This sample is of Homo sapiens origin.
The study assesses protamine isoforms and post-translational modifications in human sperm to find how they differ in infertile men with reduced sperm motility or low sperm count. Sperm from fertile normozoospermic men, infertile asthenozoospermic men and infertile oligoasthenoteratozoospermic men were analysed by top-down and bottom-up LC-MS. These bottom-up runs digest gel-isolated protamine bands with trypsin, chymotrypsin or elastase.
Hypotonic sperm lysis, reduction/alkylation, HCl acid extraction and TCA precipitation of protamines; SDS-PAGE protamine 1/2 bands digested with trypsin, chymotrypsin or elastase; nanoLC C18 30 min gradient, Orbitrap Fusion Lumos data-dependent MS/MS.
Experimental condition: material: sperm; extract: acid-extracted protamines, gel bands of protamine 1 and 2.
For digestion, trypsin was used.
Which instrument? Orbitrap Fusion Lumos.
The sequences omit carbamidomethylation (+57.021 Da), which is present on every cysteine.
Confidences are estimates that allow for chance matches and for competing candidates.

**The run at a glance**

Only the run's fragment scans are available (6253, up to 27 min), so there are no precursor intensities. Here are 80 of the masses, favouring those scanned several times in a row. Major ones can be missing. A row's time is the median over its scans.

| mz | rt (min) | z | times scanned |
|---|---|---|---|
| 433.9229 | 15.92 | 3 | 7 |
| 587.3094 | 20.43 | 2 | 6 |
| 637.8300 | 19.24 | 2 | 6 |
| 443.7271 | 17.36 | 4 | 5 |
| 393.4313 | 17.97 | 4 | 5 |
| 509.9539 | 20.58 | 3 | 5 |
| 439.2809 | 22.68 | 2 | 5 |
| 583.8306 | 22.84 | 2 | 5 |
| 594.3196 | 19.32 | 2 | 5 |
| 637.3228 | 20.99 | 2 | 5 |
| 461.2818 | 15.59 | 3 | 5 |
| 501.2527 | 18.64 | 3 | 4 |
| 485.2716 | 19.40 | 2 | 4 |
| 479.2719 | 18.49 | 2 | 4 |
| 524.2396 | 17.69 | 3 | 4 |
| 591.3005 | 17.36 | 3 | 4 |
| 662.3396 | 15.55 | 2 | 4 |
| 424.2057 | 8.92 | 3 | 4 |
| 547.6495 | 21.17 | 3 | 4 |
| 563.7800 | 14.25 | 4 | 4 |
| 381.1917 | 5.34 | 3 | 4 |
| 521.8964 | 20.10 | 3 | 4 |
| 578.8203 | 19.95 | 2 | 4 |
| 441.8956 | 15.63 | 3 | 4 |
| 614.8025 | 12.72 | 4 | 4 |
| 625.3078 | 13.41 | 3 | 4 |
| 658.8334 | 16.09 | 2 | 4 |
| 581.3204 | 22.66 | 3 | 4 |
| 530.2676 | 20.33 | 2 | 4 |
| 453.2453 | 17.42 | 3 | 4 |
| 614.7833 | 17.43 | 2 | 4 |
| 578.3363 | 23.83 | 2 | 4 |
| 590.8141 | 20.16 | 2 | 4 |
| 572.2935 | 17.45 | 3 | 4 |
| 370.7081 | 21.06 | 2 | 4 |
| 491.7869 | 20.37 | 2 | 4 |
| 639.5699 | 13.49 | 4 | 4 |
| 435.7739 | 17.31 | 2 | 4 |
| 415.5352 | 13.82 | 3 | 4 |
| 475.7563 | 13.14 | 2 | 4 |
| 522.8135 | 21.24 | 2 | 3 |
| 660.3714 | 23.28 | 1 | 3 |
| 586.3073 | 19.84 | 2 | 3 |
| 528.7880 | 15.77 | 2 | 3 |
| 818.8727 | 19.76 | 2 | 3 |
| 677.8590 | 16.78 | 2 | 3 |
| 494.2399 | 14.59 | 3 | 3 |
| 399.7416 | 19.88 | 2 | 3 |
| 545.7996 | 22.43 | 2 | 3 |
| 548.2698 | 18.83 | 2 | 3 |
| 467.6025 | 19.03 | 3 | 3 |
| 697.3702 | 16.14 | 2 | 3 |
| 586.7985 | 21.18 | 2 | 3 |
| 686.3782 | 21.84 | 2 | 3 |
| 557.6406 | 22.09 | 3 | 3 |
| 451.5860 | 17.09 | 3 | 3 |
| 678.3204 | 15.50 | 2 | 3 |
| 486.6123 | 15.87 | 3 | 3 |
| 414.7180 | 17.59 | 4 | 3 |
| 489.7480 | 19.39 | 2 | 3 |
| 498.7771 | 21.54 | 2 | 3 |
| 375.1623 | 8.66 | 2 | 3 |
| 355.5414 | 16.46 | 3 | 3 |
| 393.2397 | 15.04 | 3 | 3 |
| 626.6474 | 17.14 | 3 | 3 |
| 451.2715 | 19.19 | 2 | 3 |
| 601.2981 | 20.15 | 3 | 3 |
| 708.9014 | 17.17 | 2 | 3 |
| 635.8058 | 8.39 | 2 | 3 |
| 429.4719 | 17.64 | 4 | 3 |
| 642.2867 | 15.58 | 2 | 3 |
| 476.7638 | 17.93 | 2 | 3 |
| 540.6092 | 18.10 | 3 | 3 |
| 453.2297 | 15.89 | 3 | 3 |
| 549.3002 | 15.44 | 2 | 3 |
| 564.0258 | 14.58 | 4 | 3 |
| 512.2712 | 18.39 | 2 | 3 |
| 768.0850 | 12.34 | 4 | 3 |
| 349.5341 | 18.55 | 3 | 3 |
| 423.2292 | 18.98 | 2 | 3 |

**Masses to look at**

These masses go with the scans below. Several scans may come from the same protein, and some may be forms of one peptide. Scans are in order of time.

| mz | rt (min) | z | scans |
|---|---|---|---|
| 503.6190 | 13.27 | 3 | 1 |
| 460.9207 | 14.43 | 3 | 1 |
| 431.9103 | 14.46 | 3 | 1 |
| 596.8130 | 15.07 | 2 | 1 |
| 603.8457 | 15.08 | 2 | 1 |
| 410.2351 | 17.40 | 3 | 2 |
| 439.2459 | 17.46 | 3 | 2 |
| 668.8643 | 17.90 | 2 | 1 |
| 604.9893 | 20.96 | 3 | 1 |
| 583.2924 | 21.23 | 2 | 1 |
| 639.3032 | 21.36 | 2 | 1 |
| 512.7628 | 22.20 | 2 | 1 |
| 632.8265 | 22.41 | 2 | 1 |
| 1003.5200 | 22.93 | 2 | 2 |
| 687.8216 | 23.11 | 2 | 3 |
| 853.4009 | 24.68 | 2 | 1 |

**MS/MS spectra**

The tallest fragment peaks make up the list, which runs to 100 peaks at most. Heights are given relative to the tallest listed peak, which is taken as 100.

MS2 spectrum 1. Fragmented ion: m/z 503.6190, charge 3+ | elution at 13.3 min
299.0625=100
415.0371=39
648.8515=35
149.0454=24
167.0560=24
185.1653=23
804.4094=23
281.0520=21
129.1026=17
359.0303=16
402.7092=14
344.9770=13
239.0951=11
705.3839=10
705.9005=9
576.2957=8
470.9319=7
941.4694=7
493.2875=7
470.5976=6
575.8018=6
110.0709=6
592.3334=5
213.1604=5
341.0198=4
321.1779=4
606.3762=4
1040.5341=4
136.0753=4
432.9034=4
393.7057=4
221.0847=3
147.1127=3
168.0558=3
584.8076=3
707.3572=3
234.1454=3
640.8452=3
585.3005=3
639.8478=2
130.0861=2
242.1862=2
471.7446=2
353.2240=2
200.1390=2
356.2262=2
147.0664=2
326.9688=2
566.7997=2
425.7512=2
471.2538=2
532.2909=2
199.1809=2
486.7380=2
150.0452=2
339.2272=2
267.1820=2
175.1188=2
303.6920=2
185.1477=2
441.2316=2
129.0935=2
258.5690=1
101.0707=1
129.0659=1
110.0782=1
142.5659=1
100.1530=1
Ion assignments: 147.1127 y1 +K; 234.1454 y2 +S; 321.1779 y3 +S; 592.3334 y6 +TGI; 707.3572 y7 +D; 804.4094 y8 +P; 402.7092 y8^2+; 941.4694 y9 +H; 1040.5341 y10 +V; 584.8076 y11^2+ +Q; 648.8515 y12^2+ +K; 432.9034 y12^3+; 705.3839 y13^2+ +L; 470.5976 y13^3+; 213.1604 b2 +VL; 353.2240 b6^2+; 129.1026 y1-18; 130.0861 y1-17; 393.7057 y8-18^2+; 575.8018 y11-18^2+; 576.2957 y11-17^2+; 639.8478 y12-18^2+; 185.1653 a2; 493.2875 int KQVH; 101.0707 imm. Q; 110.0709 imm. H; 470.9319 y13^3+ iso1
Leading candidate: VLKQVHPDTGISSK
Posterior probability: 99%
Protein: Histone H2B type 1-A (H2BC1, Q96A08) (or a close relative)

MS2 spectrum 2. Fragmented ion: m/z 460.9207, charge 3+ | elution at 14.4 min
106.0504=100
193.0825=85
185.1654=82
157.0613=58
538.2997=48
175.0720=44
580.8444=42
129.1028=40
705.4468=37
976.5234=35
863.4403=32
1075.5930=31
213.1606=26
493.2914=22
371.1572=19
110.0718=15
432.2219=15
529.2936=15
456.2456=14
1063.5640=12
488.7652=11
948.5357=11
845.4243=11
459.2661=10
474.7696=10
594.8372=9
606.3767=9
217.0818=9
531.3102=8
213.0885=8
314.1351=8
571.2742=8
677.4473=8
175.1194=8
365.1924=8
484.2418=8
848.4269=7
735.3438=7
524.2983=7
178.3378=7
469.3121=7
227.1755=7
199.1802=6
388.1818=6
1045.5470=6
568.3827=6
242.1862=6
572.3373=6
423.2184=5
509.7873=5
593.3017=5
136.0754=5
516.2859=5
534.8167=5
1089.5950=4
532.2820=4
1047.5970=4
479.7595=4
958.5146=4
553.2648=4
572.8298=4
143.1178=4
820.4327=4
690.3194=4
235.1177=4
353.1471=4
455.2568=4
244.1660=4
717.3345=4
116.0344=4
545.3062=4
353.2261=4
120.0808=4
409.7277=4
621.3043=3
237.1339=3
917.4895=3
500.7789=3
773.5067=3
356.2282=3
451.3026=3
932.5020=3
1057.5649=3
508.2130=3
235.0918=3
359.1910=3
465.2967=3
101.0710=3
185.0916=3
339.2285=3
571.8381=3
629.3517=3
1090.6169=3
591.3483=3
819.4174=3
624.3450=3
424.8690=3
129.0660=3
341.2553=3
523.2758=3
Compared with scan 1, this peptide measures about 128.09 Da lighter. Recurring here: scan 1's b2 and b6^2+. Moved by the same mass: that scan's y2 to 106.0504 (y1 here), y3 to 193.0825 (y2 here).
Ion assignments: 106.0504 y1 +S; 193.0825 y2 +S; 213.1606 b2 +VL; 341.2553 b3 +K; 469.3121 b4 +Q; 568.3827 b5 +V; 705.4468 b6 +H; 353.2261 b6^2+; 459.2661 b8^2+ +PD; 509.7873 b9^2+ +T; 1075.5930 b10 +G; 538.2997 b10^2+; 594.8372 b11^2+ +I; 175.0720 y2-18; 451.3026 b4-18; 500.7789 b9-18^2+; 529.2936 b10-18^2+; 629.3517 b12-18^2+; 185.1654 a2; 677.4473 a6; 1047.5970 a10; 185.0916 int PD-28; 213.0885 int PD; 217.0818 int DT; 235.1177 int HP; 237.1339 int VH; 242.1862 int LK; 314.1351 int PDT; 356.2282 int KQV; 359.1910 int TGIS; 365.1924 int QVH; 371.1572 int PDTG; 484.2418 int PDTGI; 493.2914 int KQVH; 571.2742 int PDTGIS; 101.0710 imm. Q; 110.0718 imm. H
Leading candidate: VLKQVHPDTGISS
Posterior probability: 99%
Protein: Histone H2B type 1-A (H2BC1, Q96A08) (or a close relative)

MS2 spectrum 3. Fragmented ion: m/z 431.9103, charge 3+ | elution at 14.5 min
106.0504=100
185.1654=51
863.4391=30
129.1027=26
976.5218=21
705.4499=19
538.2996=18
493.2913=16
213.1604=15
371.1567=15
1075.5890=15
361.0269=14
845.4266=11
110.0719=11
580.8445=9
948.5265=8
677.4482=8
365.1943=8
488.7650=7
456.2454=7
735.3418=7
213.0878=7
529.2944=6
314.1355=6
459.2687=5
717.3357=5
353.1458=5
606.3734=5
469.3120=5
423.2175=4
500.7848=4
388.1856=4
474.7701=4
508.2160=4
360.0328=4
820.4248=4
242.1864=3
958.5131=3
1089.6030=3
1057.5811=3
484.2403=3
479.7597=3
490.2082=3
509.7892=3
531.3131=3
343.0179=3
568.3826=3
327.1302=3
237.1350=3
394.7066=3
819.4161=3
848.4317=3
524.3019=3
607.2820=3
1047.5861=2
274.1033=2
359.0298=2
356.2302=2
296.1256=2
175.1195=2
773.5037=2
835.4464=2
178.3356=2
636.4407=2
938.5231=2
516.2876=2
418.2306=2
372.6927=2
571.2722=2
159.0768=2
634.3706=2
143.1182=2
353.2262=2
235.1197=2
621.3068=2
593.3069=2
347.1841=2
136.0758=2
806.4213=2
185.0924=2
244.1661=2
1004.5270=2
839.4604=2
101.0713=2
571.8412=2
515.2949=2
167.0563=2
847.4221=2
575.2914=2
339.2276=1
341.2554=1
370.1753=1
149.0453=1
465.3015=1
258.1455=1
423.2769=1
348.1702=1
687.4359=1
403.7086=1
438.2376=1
Against scan 2, this peptide measures about 87.03 Da lighter. Shared peaks include that scan's b5, b6, b6^2+, b8^2+, b9^2+, b10, b10^2+ and y1.
Ion assignments: 106.0504 y1 +S; 213.1604 b2 +VL; 341.2554 b3 +K; 469.3120 b4 +Q; 568.3826 b5 +V; 705.4499 b6 +H; 353.2262 b6^2+; 459.2687 b8^2+ +PD; 509.7892 b9^2+ +T; 1075.5890 b10 +G; 538.2996 b10^2+; 258.1455 y3-18; 571.2722 y6-18; 687.4359 b6-18; 500.7848 b9-18^2+; 1057.5811 b10-18; 529.2944 b10-18^2+; 185.1654 a2; 677.4482 a6; 159.0768 int TG; 185.0924 int PD-28; 213.0878 int PD; 235.1197 int HP; 237.1350 int VH; 242.1864 int LK; 274.1033 int DTG; 296.1256 int PDT-18; 314.1355 int PDT; 356.2302 int KQV; 365.1943 int QVH; 371.1567 int PDTG; 484.2403 int PDTGI; 493.2913 int KQVH; 101.0713 imm. Q; 110.0719 imm. H
Leading candidate: VLKQVHPDTGIS
Posterior probability: 99%
Protein: Histone H2B type 1-A (H2BC1, Q96A08) (or a close relative)

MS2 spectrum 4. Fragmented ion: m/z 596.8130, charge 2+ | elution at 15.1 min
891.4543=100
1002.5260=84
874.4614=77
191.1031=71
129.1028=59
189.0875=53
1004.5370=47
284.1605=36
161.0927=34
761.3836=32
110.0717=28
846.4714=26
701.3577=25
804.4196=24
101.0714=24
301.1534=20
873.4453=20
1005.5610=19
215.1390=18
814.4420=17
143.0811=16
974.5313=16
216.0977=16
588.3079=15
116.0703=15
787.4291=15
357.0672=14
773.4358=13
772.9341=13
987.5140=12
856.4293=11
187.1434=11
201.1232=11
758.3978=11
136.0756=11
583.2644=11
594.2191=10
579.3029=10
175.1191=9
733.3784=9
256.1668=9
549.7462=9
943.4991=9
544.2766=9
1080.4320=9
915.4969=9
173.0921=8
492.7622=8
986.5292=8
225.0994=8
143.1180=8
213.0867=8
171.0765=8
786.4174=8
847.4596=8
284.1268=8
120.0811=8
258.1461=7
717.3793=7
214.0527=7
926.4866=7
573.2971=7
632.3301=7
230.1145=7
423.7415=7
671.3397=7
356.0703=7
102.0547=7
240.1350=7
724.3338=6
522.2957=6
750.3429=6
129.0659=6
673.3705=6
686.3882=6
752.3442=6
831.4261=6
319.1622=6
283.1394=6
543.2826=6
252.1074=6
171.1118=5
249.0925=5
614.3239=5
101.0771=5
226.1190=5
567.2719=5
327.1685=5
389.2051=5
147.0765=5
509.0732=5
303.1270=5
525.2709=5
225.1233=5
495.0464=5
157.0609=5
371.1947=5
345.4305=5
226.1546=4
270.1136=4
Ion assignments: 191.1031 y2 +TA; 319.1622 y3 +Q; 717.3793 y6 +REI; 804.4196 y7 +S; 891.4543 y8 +S; 1004.5370 y9 +I; 189.0875 b2 +ST; 389.2051 b4 +IS; 632.3301 b6 +SR; 761.3836 b7 +E; 874.4614 b8 +I; 1002.5260 b9 +Q; 173.0921 y2-18; 301.1534 y3-18; 543.2826 y5-18; 786.4174 y7-18; 873.4453 y8-18; 986.5292 y9-18; 987.5140 y9-17; 171.0765 b2-18; 284.1605 b3-18; 371.1947 b4-18; 614.3239 b6-18; 492.7622 b9-18^2+; 161.0927 a2; 846.4714 a8; 974.5313 a9; 588.3079 p-17^2+; 187.1434 int TI-28; 201.1232 int IS; 215.1390 int TI; 230.1145 int QT; 101.0714 imm. Q; 102.0547 imm. E
Leading candidate: STISSREIQTA
Posterior probability: 99%
Protein: Histone H2B type 1-A (H2BC1, Q96A08)

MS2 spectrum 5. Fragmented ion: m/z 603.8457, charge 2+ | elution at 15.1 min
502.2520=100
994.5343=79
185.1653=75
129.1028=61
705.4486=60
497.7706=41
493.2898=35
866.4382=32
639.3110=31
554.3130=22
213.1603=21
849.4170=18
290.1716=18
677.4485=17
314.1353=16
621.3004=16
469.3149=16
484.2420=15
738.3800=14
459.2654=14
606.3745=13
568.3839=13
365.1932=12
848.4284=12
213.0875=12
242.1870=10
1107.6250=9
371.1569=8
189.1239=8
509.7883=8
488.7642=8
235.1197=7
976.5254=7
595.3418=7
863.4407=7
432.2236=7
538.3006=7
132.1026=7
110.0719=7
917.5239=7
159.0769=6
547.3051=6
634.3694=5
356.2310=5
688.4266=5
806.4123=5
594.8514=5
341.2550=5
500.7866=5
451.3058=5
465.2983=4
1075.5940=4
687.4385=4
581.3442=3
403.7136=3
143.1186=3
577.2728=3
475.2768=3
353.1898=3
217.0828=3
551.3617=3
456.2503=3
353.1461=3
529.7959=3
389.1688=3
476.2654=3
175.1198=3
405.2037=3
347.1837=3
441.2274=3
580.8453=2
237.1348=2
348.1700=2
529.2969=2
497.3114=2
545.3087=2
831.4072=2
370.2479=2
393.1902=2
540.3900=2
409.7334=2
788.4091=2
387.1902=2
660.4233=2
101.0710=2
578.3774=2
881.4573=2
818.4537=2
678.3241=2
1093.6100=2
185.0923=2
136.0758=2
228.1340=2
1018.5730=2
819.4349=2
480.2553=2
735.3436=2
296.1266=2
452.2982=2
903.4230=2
Against scan 3, the neutral mass is about 87.03 Da lighter. Shared peaks include scan 3's b3, b4, b5, b6, b8^2+, b9^2+, b10 and b10^2+.
Ion assignments: 132.1026 y1 +I; 189.1239 y2 +G; 290.1716 y3 +T; 405.2037 y4 +D; 502.2520 y5 +P; 639.3110 y6 +H; 738.3800 y7 +V; 866.4382 y8 +Q; 994.5343 y9 +K; 497.7706 y9^2+; 1107.6250 y10 +L; 554.3130 y10^2+; 213.1603 b2 +VL; 341.2550 b3 +K; 469.3149 b4 +Q; 568.3839 b5 +V; 705.4486 b6 +H; 917.5239 b8 +PD; 459.2654 b8^2+; 1018.5730 b9 +T; 509.7883 b9^2+; 1075.5940 b10 +G; 538.3006 b10^2+; 387.1902 y4-18; 484.2420 y5-18; 621.3004 y6-18; 848.4284 y8-18; 849.4170 y8-17; 976.5254 y9-18; 488.7642 y9-18^2+; 545.3087 y10-18^2+; 451.3058 b4-18; 551.3617 b5-17; 687.4385 b6-18; 500.7866 b9-18^2+; 529.2969 b10-18^2+; 185.1653 a2; 540.3900 a5; 677.4485 a6; 159.0769 int TG; 185.0923 int PD-28; 213.0875 int PD; 217.0828 int DT; 228.1340 int QV; 235.1197 int HP; 237.1348 int VH; 242.1870 int LK; 296.1266 int PDT-18; 314.1353 int PDT; 356.2310 int KQV; 365.1932 int QVH; 370.2479 int LKQ; 371.1569 int PDTG; 493.2898 int KQVH; 101.0710 imm. Q; 110.0719 imm. H; 529.7959 b10-18^2+ iso1
Leading candidate: VLKQVHPDTGI
Posterior probability: 99%
Protein: Histone H2B type 1-A (H2BC1, Q96A08) (or a close relative)

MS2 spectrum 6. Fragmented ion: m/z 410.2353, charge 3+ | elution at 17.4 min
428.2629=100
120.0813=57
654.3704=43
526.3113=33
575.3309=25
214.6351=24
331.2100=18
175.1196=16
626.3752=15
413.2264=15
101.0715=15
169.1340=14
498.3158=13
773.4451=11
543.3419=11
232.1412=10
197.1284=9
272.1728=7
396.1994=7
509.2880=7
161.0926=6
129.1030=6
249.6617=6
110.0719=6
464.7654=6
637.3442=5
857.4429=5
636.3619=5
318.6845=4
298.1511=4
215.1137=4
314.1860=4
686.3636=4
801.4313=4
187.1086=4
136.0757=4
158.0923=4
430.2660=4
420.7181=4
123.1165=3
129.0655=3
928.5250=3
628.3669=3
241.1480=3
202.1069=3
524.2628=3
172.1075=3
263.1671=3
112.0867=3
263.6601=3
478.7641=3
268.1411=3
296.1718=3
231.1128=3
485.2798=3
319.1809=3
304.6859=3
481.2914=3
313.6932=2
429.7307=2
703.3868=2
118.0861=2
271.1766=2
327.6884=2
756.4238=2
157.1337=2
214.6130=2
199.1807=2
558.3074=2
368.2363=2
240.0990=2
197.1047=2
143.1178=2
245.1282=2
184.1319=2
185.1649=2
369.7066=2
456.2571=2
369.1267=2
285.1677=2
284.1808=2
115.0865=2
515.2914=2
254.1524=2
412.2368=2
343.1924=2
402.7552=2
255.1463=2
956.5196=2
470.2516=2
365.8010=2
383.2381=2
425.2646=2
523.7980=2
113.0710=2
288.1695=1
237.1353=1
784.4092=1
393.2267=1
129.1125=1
Ion assignments: 175.1196 y1 +R; 232.1412 y2 +G; 331.2100 y3 +V; 428.2629 y4 +P; 214.6351 y4^2+; 575.3309 y5 +F; 288.1695 y5^2+; 703.3868 y6 +Q; 285.1677 b2 +QR; 413.2264 b4 +AG; 526.3113 b5 +L; 263.6601 b5^2+; 654.3704 b6 +Q; 327.6884 b6^2+; 801.4313 b7 +F; 158.0923 y1-17; 215.1137 y2-17; 314.1860 y3-17; 558.3074 y5-17; 686.3636 y6-17; 268.1411 b2-17; 396.1994 b4-17; 509.2880 b5-17; 255.1463 b5-17^2+; 636.3619 b6-18; 637.3442 b6-17; 318.6845 b6-18^2+; 784.4092 b7-17; 101.0715 a1; 498.3158 a5; 626.3752 a6; 773.4451 a7; 129.0655 int AG; 169.1340 int PV-28; 197.1284 int PV; 245.1282 int FP; 254.1524 int PVG; 112.0867 imm. R-17; 120.0813 imm. F; 129.1125 imm. R
Leading candidate: QRAGLQFPVGR
Posterior probability: 99%
Protein: Histone H2A.Z (H2AZ1, P0C0S5) (or a close relative)

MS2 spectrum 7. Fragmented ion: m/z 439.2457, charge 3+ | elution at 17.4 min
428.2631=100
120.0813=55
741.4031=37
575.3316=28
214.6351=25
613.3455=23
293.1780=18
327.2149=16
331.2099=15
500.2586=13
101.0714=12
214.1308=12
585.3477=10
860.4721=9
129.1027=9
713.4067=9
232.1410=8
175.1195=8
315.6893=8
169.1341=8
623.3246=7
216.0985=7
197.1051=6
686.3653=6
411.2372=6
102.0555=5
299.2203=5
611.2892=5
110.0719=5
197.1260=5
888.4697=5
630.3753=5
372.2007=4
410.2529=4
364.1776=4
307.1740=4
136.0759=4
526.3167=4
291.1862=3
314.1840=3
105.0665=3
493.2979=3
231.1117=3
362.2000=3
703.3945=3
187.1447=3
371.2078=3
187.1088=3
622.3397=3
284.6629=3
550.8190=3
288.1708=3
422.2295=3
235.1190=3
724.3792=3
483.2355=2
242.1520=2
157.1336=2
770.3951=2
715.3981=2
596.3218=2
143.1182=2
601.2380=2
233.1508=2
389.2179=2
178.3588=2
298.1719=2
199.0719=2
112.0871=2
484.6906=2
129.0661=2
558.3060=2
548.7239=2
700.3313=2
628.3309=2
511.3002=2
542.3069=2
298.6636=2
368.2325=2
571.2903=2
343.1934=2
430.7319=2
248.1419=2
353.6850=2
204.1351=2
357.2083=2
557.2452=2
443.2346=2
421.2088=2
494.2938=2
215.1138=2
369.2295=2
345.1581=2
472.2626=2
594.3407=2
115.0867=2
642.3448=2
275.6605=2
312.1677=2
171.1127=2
Relative to scan 6, the neutral mass is about 87.03 Da heavier. Shared peaks include that scan's y1, y2, y3, y4, y4^2+, y5, y5^2+ and y6. Moved by the same mass, divided by the ion's charge: scan 6's b2 to 372.2007 (b3 here), b4 to 500.2586 (b5 here), b5 to 613.3455 (b6 here), b5^2+ to 307.1740 (b6^2+ here), b6 to 741.4031 (b7 here).
Ion assignments: 175.1195 y1 +R; 232.1410 y2 +G; 331.2099 y3 +V; 428.2631 y4 +P; 214.6351 y4^2+; 575.3316 y5 +F; 288.1708 y5^2+; 703.3945 y6 +Q; 550.8190 y10^2+; 216.0985 b2 +SQ; 372.2007 b3 +R; 443.2346 b4 +A; 500.2586 b5 +G; 613.3455 b6 +L; 307.1740 b6^2+; 741.4031 b7 +Q; 371.2078 b7^2+; 888.4697 b8 +F; 214.1308 y2-18; 215.1138 y2-17; 314.1840 y3-17; 410.2529 y4-18; 411.2372 y4-17; 558.3060 y5-17; 686.3653 y6-17; 542.3069 y10-17^2+; 199.0719 b2-17; 483.2355 b5-17; 596.3218 b6-17; 298.1719 b6-18^2+; 298.6636 b6-17^2+; 724.3792 b7-17; 362.2000 b7-18^2+; 472.2626 a5; 585.3477 a6; 713.4067 a7; 860.4721 a8; 129.0661 int AG; 143.1182 int GL-28; 171.1127 int GL; 242.1520 int LQ; 389.2179 int LQF; 101.0714 imm. Q; 112.0871 imm. R-17; 120.0813 imm. F
Leading candidate: SQRAGLQFPVGR
Posterior probability: 99%
Protein: Histone H2A.Z (H2AZ1, P0C0S5) (or a close relative)

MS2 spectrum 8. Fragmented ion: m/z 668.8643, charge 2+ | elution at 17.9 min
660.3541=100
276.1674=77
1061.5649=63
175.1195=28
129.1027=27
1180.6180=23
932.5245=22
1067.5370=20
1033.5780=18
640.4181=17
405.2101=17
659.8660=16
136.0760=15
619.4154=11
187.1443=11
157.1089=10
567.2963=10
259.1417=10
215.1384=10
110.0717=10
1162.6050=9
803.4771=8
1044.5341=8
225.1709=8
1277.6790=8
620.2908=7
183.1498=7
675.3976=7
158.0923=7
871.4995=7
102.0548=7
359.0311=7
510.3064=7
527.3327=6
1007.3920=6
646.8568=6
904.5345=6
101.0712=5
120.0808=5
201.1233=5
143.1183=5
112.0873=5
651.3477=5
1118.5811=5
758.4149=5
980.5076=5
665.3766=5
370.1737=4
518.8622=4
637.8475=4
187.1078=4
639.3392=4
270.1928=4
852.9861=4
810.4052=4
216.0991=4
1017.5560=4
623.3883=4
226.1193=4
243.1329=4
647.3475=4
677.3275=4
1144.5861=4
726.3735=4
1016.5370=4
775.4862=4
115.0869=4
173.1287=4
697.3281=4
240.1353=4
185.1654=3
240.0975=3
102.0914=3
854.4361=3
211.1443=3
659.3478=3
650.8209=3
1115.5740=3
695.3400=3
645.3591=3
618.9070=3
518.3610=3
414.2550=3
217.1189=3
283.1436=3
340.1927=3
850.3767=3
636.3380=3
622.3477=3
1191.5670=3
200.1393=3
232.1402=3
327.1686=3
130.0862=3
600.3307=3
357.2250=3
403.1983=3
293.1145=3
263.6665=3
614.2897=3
Ion assignments: 175.1195 y1 +R; 276.1674 y2 +T; 405.2101 y3 +E; 810.4052 y6 +IYE; 980.5076 y8 +GL; 1067.5370 y9 +S; 1180.6180 y10 +I; 270.1928 b2 +RI; 357.2250 b3 +S; 527.3327 b5 +GL; 640.4181 b6 +I; 803.4771 b7 +Y; 932.5245 b8 +E; 1061.5649 b9 +E; 1162.6050 b10 +T; 157.1089 y1-18; 158.0923 y1-17; 259.1417 y2-17; 340.1927 b3-17; 510.3064 b5-17; 623.3883 b6-17; 1044.5341 b9-17; 1144.5861 b10-18; 775.4862 a7; 659.8660 p-18^2+; 660.3541 p-17^2+; 173.1287 int IS-28; 201.1233 int IS; 293.1145 int YE; 102.0548 imm. E; 112.0873 imm. R-17; 136.0760 imm. Y
Leading candidate: RISGLIYEETR
Posterior probability: 99%
Protein: Histone H4 (H4C1, P62805)

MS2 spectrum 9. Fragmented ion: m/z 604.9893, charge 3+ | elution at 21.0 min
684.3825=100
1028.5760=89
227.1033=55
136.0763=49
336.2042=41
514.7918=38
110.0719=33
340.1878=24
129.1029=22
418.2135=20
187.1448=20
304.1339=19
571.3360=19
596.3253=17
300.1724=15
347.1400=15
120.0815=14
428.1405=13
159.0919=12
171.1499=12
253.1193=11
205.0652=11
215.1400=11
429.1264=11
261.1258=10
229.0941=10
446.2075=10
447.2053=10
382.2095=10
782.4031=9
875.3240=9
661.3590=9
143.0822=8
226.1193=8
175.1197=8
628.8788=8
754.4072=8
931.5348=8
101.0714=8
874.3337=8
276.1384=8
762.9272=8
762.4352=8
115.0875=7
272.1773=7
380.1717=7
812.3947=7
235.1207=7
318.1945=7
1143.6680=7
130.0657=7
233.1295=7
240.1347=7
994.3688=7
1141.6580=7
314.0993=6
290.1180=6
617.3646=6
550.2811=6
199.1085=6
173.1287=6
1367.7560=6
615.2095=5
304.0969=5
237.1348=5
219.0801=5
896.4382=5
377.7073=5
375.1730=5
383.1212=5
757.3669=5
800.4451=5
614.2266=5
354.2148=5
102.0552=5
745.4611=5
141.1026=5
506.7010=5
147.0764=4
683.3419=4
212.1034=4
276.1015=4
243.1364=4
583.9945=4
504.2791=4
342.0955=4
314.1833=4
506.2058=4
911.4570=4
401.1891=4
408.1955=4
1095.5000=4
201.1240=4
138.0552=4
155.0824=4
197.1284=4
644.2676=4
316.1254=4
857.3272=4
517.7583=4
Ion assignments: 175.1197 y1 +R; 504.2791 y4 +VTE; 617.3646 y5 +L; 745.4611 y6 +K; 1028.5760 y9 +PGE; 514.7918 y9^2+; 1141.6580 y10 +I; 571.3360 y10^2+; 1367.7560 y12 +PE; 684.3825 y12^2+; 762.4352 y14^2+ +GV; 143.0822 b2 +AA; 290.1180 b3 +M[+15.9949]; 347.1400 b4 +G; 446.2075 b5 +V; 226.1193 b3-64; 382.2095 b5-64; 115.0875 a2; 418.2135 a5; 276.1015 int AM[+15.9949]G; 304.1339 int M[+15.9949]GV; 340.1878 int PEI; 375.1730 int AM[+15.9949]GV; 401.1891 int M[+15.9949]GVP; 102.0552 imm. E
Leading candidate: AAM[+15.9949]GVPEIPGEKLVTER
Posterior probability: 99%
Protein: Isoaspartyl peptidase/L-asparaginase (ASRGL1, Q7L266)

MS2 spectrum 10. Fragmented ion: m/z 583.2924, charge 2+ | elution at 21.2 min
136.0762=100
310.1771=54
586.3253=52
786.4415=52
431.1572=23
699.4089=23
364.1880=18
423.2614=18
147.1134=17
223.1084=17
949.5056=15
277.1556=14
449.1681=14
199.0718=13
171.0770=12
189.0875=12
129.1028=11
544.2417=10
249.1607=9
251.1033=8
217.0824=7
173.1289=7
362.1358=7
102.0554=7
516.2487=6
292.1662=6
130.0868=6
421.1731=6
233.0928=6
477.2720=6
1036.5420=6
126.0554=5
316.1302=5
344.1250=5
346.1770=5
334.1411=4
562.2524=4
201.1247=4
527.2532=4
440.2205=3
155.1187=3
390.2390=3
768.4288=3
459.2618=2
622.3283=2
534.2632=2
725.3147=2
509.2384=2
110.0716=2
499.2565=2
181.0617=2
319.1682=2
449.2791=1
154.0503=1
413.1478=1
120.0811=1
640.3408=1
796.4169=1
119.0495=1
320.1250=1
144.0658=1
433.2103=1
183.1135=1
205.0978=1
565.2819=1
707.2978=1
Ion assignments: 147.1134 y1 +K; 310.1771 y2 +Y; 423.2614 y3 +I; 586.3253 y4 +Y; 699.4089 y5 +I; 786.4415 y6 +S; 949.5056 y7 +Y; 1036.5420 y8 +S; 217.0824 b2 +ES; 129.1028 y1-18; 130.0868 y1-17; 292.1662 y2-18; 768.4288 y6-18; 199.0718 b2-18; 362.1358 b3-18; 449.1681 b4-18; 562.2524 b5-18; 725.3147 b6-18; 102.0554 a1; 189.0875 a2; 173.1289 int SI-28; 183.1135 int SI-18; 201.1247 int SI; 223.1084 int SY-28; 233.0928 int SY-18; 249.1607 int IY-28; 251.1033 int SY; 277.1556 int IY; 346.1770 int YSI-18; 364.1880 int YSI; 390.2390 int IYI; 440.2205 int YIY; 477.2720 int SIYI; 527.2532 int YSIY; 136.0762 imm. Y
Leading candidate: ESYSIYIYK
Posterior probability: 99%
Protein: Histone H2B type 1-A (H2BC1, Q96A08)

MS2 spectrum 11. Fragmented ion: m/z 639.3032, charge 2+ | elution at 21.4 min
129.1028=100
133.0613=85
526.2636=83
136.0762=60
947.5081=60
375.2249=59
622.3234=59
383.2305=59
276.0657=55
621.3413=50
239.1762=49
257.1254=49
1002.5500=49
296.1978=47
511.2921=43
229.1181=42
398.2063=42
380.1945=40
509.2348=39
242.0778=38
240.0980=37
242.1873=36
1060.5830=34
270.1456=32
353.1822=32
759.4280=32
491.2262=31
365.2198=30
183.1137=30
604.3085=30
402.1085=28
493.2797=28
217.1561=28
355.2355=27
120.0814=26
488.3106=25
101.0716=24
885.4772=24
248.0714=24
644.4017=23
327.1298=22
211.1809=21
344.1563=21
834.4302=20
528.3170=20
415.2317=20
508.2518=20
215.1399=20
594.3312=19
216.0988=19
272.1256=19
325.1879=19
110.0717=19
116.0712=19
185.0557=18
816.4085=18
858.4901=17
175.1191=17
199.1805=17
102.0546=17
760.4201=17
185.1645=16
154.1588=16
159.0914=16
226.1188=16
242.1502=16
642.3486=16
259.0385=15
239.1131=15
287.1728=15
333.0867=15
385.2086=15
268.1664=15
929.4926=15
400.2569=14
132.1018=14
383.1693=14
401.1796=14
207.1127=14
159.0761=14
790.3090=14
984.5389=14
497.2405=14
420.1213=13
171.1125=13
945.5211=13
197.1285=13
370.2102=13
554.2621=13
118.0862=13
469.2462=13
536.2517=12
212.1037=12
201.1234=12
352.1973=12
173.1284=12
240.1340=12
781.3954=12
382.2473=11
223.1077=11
Ion assignments: 118.0862 y1 +V; 375.2249 y3 +KE; 488.3106 y4 +I; 644.4017 y6 +GV; 759.4280 y7 +D; 858.4901 y8 +V; 945.5211 y9 +S; 1002.5500 y10 +G; 276.0657 b2 +DC; 333.0867 b3 +G; 420.1213 b4 +S; 790.3090 b8; 229.1181 y2-18; 984.5389 y10-18; 402.1085 b4-18; 248.0714 a2; 102.0546 imm. E
Leading candidate: DCGSVDGVIKEV
Posterior probability: 99%
Protein: NPC intracellular cholesterol transporter 2 (NPC2, P61916)

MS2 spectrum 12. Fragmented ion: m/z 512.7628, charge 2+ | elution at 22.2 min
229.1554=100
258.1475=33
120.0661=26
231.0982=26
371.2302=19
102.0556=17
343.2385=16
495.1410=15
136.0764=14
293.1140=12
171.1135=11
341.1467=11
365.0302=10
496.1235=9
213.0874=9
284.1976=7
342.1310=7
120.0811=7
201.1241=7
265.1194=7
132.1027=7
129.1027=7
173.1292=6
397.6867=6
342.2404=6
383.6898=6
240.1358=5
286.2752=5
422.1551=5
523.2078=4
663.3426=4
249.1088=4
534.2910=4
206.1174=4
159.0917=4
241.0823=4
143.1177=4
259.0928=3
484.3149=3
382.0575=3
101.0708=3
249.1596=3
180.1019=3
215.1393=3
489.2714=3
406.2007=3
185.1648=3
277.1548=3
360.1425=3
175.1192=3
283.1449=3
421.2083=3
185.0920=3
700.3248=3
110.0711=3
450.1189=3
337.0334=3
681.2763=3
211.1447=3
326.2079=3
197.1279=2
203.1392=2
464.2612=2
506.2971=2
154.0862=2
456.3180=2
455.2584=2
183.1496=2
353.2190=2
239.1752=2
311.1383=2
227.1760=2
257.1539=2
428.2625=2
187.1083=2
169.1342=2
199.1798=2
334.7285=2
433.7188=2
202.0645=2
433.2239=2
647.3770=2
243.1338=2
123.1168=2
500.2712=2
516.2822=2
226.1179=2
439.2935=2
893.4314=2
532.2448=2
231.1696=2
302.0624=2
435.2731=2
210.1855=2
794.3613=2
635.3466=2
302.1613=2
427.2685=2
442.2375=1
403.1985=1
Ion assignments: 120.0661 y1 +T; 249.1088 y2 +E; 201.1241 b2 +IS; 258.1475 b3 +G; 371.2302 b4 +L; 484.3149 b5 +I; 647.3770 b6 +Y; 102.0556 y1-18; 231.0982 y2-18; 360.1425 y3-18; 523.2078 y4-18; 893.4314 y8-18; 240.1358 b3-18; 353.2190 b4-18; 173.1292 a2; 456.3180 a5; 284.1976 int GLI; 406.2007 int IYE; 422.1551 int YEE; 136.0764 imm. Y
Leading candidate: ISGLIYEET
Posterior probability: 99%
Protein: Histone H4 (H4C1, P62805)

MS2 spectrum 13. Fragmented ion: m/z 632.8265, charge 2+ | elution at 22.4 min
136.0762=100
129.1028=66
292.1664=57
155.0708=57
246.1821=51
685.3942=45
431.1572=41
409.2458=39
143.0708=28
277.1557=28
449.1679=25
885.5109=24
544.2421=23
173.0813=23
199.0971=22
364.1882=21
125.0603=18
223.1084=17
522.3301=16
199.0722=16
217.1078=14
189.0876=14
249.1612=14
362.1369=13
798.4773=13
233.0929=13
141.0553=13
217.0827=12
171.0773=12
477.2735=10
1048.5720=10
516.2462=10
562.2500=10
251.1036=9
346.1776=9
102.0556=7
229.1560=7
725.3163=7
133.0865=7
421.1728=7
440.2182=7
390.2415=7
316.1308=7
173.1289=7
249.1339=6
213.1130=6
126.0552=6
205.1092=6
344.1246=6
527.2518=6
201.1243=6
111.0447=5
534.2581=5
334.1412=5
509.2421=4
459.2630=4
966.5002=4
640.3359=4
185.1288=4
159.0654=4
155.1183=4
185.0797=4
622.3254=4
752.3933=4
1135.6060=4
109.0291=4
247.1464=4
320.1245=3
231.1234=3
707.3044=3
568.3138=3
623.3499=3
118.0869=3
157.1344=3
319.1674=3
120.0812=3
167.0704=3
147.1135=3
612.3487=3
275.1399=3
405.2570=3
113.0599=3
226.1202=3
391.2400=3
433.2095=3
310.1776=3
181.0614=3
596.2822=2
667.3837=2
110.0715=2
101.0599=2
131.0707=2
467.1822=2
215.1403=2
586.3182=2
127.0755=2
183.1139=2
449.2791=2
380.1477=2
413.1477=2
Against scan 10, the neutral mass is about 99.07 Da heavier. The peaks in common include scan 10's b2. Shifted by that mass: scan 10's y1 to 246.1821 (y2 here), y2 to 409.2458 (y3 here), y3 to 522.3301 (y4 here), y4 to 685.3942 (y5 here), y5 to 798.4773 (y6 here).
Ion assignments: 118.0869 y1 +V; 246.1821 y2 +K; 409.2458 y3 +Y; 522.3301 y4 +I; 685.3942 y5 +Y; 798.4773 y6 +I; 885.5109 y7 +S; 1048.5720 y8 +Y; 1135.6060 y9 +S; 217.0827 b2 +ES; 380.1477 b3 +Y; 467.1822 b4 +S; 229.1560 y2-17; 199.0722 b2-18; 362.1369 b3-18; 449.1679 b4-18; 562.2500 b5-18; 725.3163 b6-18; 102.0556 a1; 189.0876 a2; 346.1776 int YSI-18; 364.1882 int YSI; 390.2415 int IYI; 440.2182 int YIY; 477.2735 int SIYI; 527.2518 int YSIY; 568.3138 int YIYK; 136.0762 imm. Y
Leading candidate: ESYSIYIYKV
Posterior probability: 99%
Protein: Histone H2B type 1-A (H2BC1, Q96A08)

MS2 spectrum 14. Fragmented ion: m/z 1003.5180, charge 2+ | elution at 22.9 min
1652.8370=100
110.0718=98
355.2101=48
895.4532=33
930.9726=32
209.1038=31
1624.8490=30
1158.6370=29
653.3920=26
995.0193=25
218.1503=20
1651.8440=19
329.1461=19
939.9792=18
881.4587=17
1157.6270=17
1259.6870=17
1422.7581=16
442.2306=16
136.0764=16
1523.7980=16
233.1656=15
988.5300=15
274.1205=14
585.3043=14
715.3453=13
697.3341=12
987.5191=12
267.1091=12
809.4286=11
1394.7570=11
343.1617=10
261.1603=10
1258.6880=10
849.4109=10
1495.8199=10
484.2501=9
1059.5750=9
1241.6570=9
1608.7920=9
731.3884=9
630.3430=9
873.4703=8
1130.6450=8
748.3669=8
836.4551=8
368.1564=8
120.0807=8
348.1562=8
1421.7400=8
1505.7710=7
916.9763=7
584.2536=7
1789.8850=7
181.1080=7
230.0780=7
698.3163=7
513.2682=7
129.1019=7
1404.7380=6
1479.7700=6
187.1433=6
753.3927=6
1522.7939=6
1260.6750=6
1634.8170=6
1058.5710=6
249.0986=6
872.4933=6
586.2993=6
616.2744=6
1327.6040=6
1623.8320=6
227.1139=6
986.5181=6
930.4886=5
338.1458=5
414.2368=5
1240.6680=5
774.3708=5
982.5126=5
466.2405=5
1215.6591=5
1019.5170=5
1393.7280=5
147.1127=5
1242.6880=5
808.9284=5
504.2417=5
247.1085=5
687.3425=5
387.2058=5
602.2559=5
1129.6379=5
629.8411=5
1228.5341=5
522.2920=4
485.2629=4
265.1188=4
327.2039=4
Ion assignments: 147.1127 y1 +K; 218.1503 y2 +A; 355.2101 y3 +H; 484.2501 y4 +E; 585.3043 y5 +T; 748.3669 y6 +Y; 849.4109 y7 +T; 1019.5170 y9 +AV; 808.9284 y14^2+; 261.1603 b2 +FL; 504.2417 b4 +EN; 872.4933 b7 +VIR; 987.5191 b8 +D; 1058.5710 b9 +A; 1157.6270 b10 +V; 1258.6880 b11 +T; 629.8411 b11^2+; 1421.7400 b12 +Y; 1522.7939 b13 +T; 1651.8440 b14 +E; 129.1019 y1-18; 466.2405 y4-18; 485.2629 b8-18^2+; 1240.6680 b11-18; 1241.6570 b11-17; 1404.7380 b12-17; 1505.7710 b13-17; 753.3927 b13-17^2+; 1634.8170 b14-17; 233.1656 a2; 1129.6379 a10; 1623.8320 a14; 995.0193 p-17^2+; 327.2039 int NVI; 338.1458 int EHA; 343.1617 int ENV; 368.1564 int TEH; 110.0718 imm. H; 120.0807 imm. F; 136.0764 imm. Y; 988.5300 b8 iso1
Leading candidate: FLENVIRDAVTYTEHAK
Posterior probability: 99%
Protein: Histone H4 (H4C1, P62805)

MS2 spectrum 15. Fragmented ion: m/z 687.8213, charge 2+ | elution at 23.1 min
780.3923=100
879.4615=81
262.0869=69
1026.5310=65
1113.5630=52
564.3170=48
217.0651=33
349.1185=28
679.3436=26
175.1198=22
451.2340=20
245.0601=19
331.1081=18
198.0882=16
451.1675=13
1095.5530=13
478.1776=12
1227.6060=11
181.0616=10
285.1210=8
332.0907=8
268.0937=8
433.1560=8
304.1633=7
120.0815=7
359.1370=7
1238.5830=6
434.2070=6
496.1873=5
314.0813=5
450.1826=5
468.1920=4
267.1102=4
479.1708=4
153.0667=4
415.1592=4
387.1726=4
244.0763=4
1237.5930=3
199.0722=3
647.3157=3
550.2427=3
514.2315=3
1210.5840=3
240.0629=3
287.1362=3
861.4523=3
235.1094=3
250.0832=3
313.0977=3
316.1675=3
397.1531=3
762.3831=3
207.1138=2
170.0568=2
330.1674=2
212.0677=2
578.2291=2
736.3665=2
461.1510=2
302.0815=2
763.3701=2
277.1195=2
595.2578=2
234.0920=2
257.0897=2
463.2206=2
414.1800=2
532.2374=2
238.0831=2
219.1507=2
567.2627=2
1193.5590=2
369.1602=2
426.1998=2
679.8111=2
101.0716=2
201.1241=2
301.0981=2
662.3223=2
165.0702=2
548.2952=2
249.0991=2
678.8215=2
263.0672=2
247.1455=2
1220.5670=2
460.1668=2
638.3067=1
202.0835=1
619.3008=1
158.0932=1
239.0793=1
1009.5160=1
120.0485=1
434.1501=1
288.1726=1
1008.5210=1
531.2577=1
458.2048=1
Ion assignments: 175.1198 y1 +R; 304.1633 y2 +E; 451.2340 y3 +F; 564.3170 y4 +I; 679.3436 y5 +D; 780.3923 y6 +T; 879.4615 y7 +V; 1026.5310 y8 +F; 1113.5630 y9 +S; 1227.6060 y10 +N; 262.0869 b2 +M[+15.9949]N; 349.1185 b3 +S; 496.1873 b4 +F; 595.2578 b5 +V; 158.0932 y1-17; 287.1362 y2-17; 434.2070 y3-17; 662.3223 y5-17; 762.3831 y6-18; 763.3701 y6-17; 861.4523 y7-18; 1008.5210 y8-18; 1095.5530 y9-18; 1210.5840 y10-17; 198.0882 b2-64; 244.0763 b2-18; 245.0601 b2-17; 285.1210 b3-64; 331.1081 b3-18; 332.0907 b3-17; 478.1776 b4-18; 531.2577 b5-64; 578.2291 b5-17; 120.0485 a1; 234.0920 a2; 468.1920 a4; 567.2627 a5; 678.8215 p-18^2+; 201.1241 int VT; 202.0835 int NS; 207.1138 int SF-28; 219.1507 int FV-28; 235.1094 int SF; 247.1455 int FV; 277.1195 int FE; 330.1674 int TDI; 463.2206 int FVTD; 120.0815 imm. F; 1009.5160 y8-18 iso1
Leading candidate: M[+15.9949]NSFVTDIFER
Posterior probability: 99%
Protein: Histone H2B type 1-A (H2BC1, Q96A08)

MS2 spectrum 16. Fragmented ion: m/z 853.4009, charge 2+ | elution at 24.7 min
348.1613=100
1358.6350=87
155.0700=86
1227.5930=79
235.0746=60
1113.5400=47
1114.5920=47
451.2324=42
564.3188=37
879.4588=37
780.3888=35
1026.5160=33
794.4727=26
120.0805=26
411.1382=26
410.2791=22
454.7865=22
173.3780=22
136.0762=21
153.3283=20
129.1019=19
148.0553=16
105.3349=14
Against scan 15, this peptide measures about 331.16 Da heavier. Shared peaks include that scan's y3, y4, y6, y7, y8, y9 and y10.
Ion assignments: 451.2324 y3 +FER; 564.3188 y4 +I; 780.3888 y6 +TD; 879.4588 y7 +V; 1026.5160 y8 +F; 1113.5400 y9 +S; 1227.5930 y10 +N; 1358.6350 y11 +M; 235.0746 b2 +M[+15.9949]S; 348.1613 b3 +I; 120.0805 imm. F
Leading candidate: M[+15.9949]SIMNSFVTDIFER
Posterior probability: 99%
Protein: Histone H2B type 1-A (H2BC1, Q96A08)

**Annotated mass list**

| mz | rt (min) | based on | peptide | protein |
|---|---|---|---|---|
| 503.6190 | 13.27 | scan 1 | VLKQVHPDTGISSK | H2BC1 (or a close relative) |
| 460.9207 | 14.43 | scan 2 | VLKQVHPDTGISS | H2BC1 (or a close relative) |
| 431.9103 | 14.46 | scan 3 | VLKQVHPDTGIS | H2BC1 (or a close relative) |
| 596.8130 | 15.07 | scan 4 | STISSREIQTA | H2BC1 |
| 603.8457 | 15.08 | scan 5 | VLKQVHPDTGI | H2BC1 (or a close relative) |
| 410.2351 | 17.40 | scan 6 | QRAGLQFPVGR | H2AZ1 (or a close relative) |
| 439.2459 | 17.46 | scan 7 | SQRAGLQFPVGR | H2AZ1 (or a close relative) |
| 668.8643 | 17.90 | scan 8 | RISGLIYEETR | H4C1 |
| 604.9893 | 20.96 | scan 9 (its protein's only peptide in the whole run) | AAM[+15.9949]GVPEIPGEKLVTER | ASRGL1 (rests on one peptide) |
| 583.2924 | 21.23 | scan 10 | ESYSIYIYK | H2BC1 |
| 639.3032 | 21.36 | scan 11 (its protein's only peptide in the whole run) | DCGSVDGVIKEV | NPC2 (rests on one peptide) |
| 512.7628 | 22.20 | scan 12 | ISGLIYEET | H4C1 |
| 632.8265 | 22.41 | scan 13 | ESYSIYIYKV | H2BC1 |
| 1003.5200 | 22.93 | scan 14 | FLENVIRDAVTYTEHAK | H4C1 |
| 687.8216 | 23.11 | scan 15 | M[+15.9949]NSFVTDIFER | H2BC1 |
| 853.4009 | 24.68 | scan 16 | M[+15.9949]SIMNSFVTDIFER | H2BC1 |

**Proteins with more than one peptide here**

- Scans 1, 2, 3, 4, 5, 10, 13, 15 and 16: 9 peptides of Histone H2B type 1-A (H2BC1, Q96A08). These scans cover residues 37-59, 61-74 and 89-99 of its 127 residues. 4 of the peptides could also come from a close relative.
- Scans 6 and 7: 2 peptides of Histone H2A.Z (H2AZ1, P0C0S5). These scans cover residues 21-32 of its 128 residues. Each could also come from a close relative.
- Scans 8, 12 and 14: 3 peptides of Histone H4 (H4C1, P62805). These scans cover residues 46-56 and 62-78 of its 103 residues.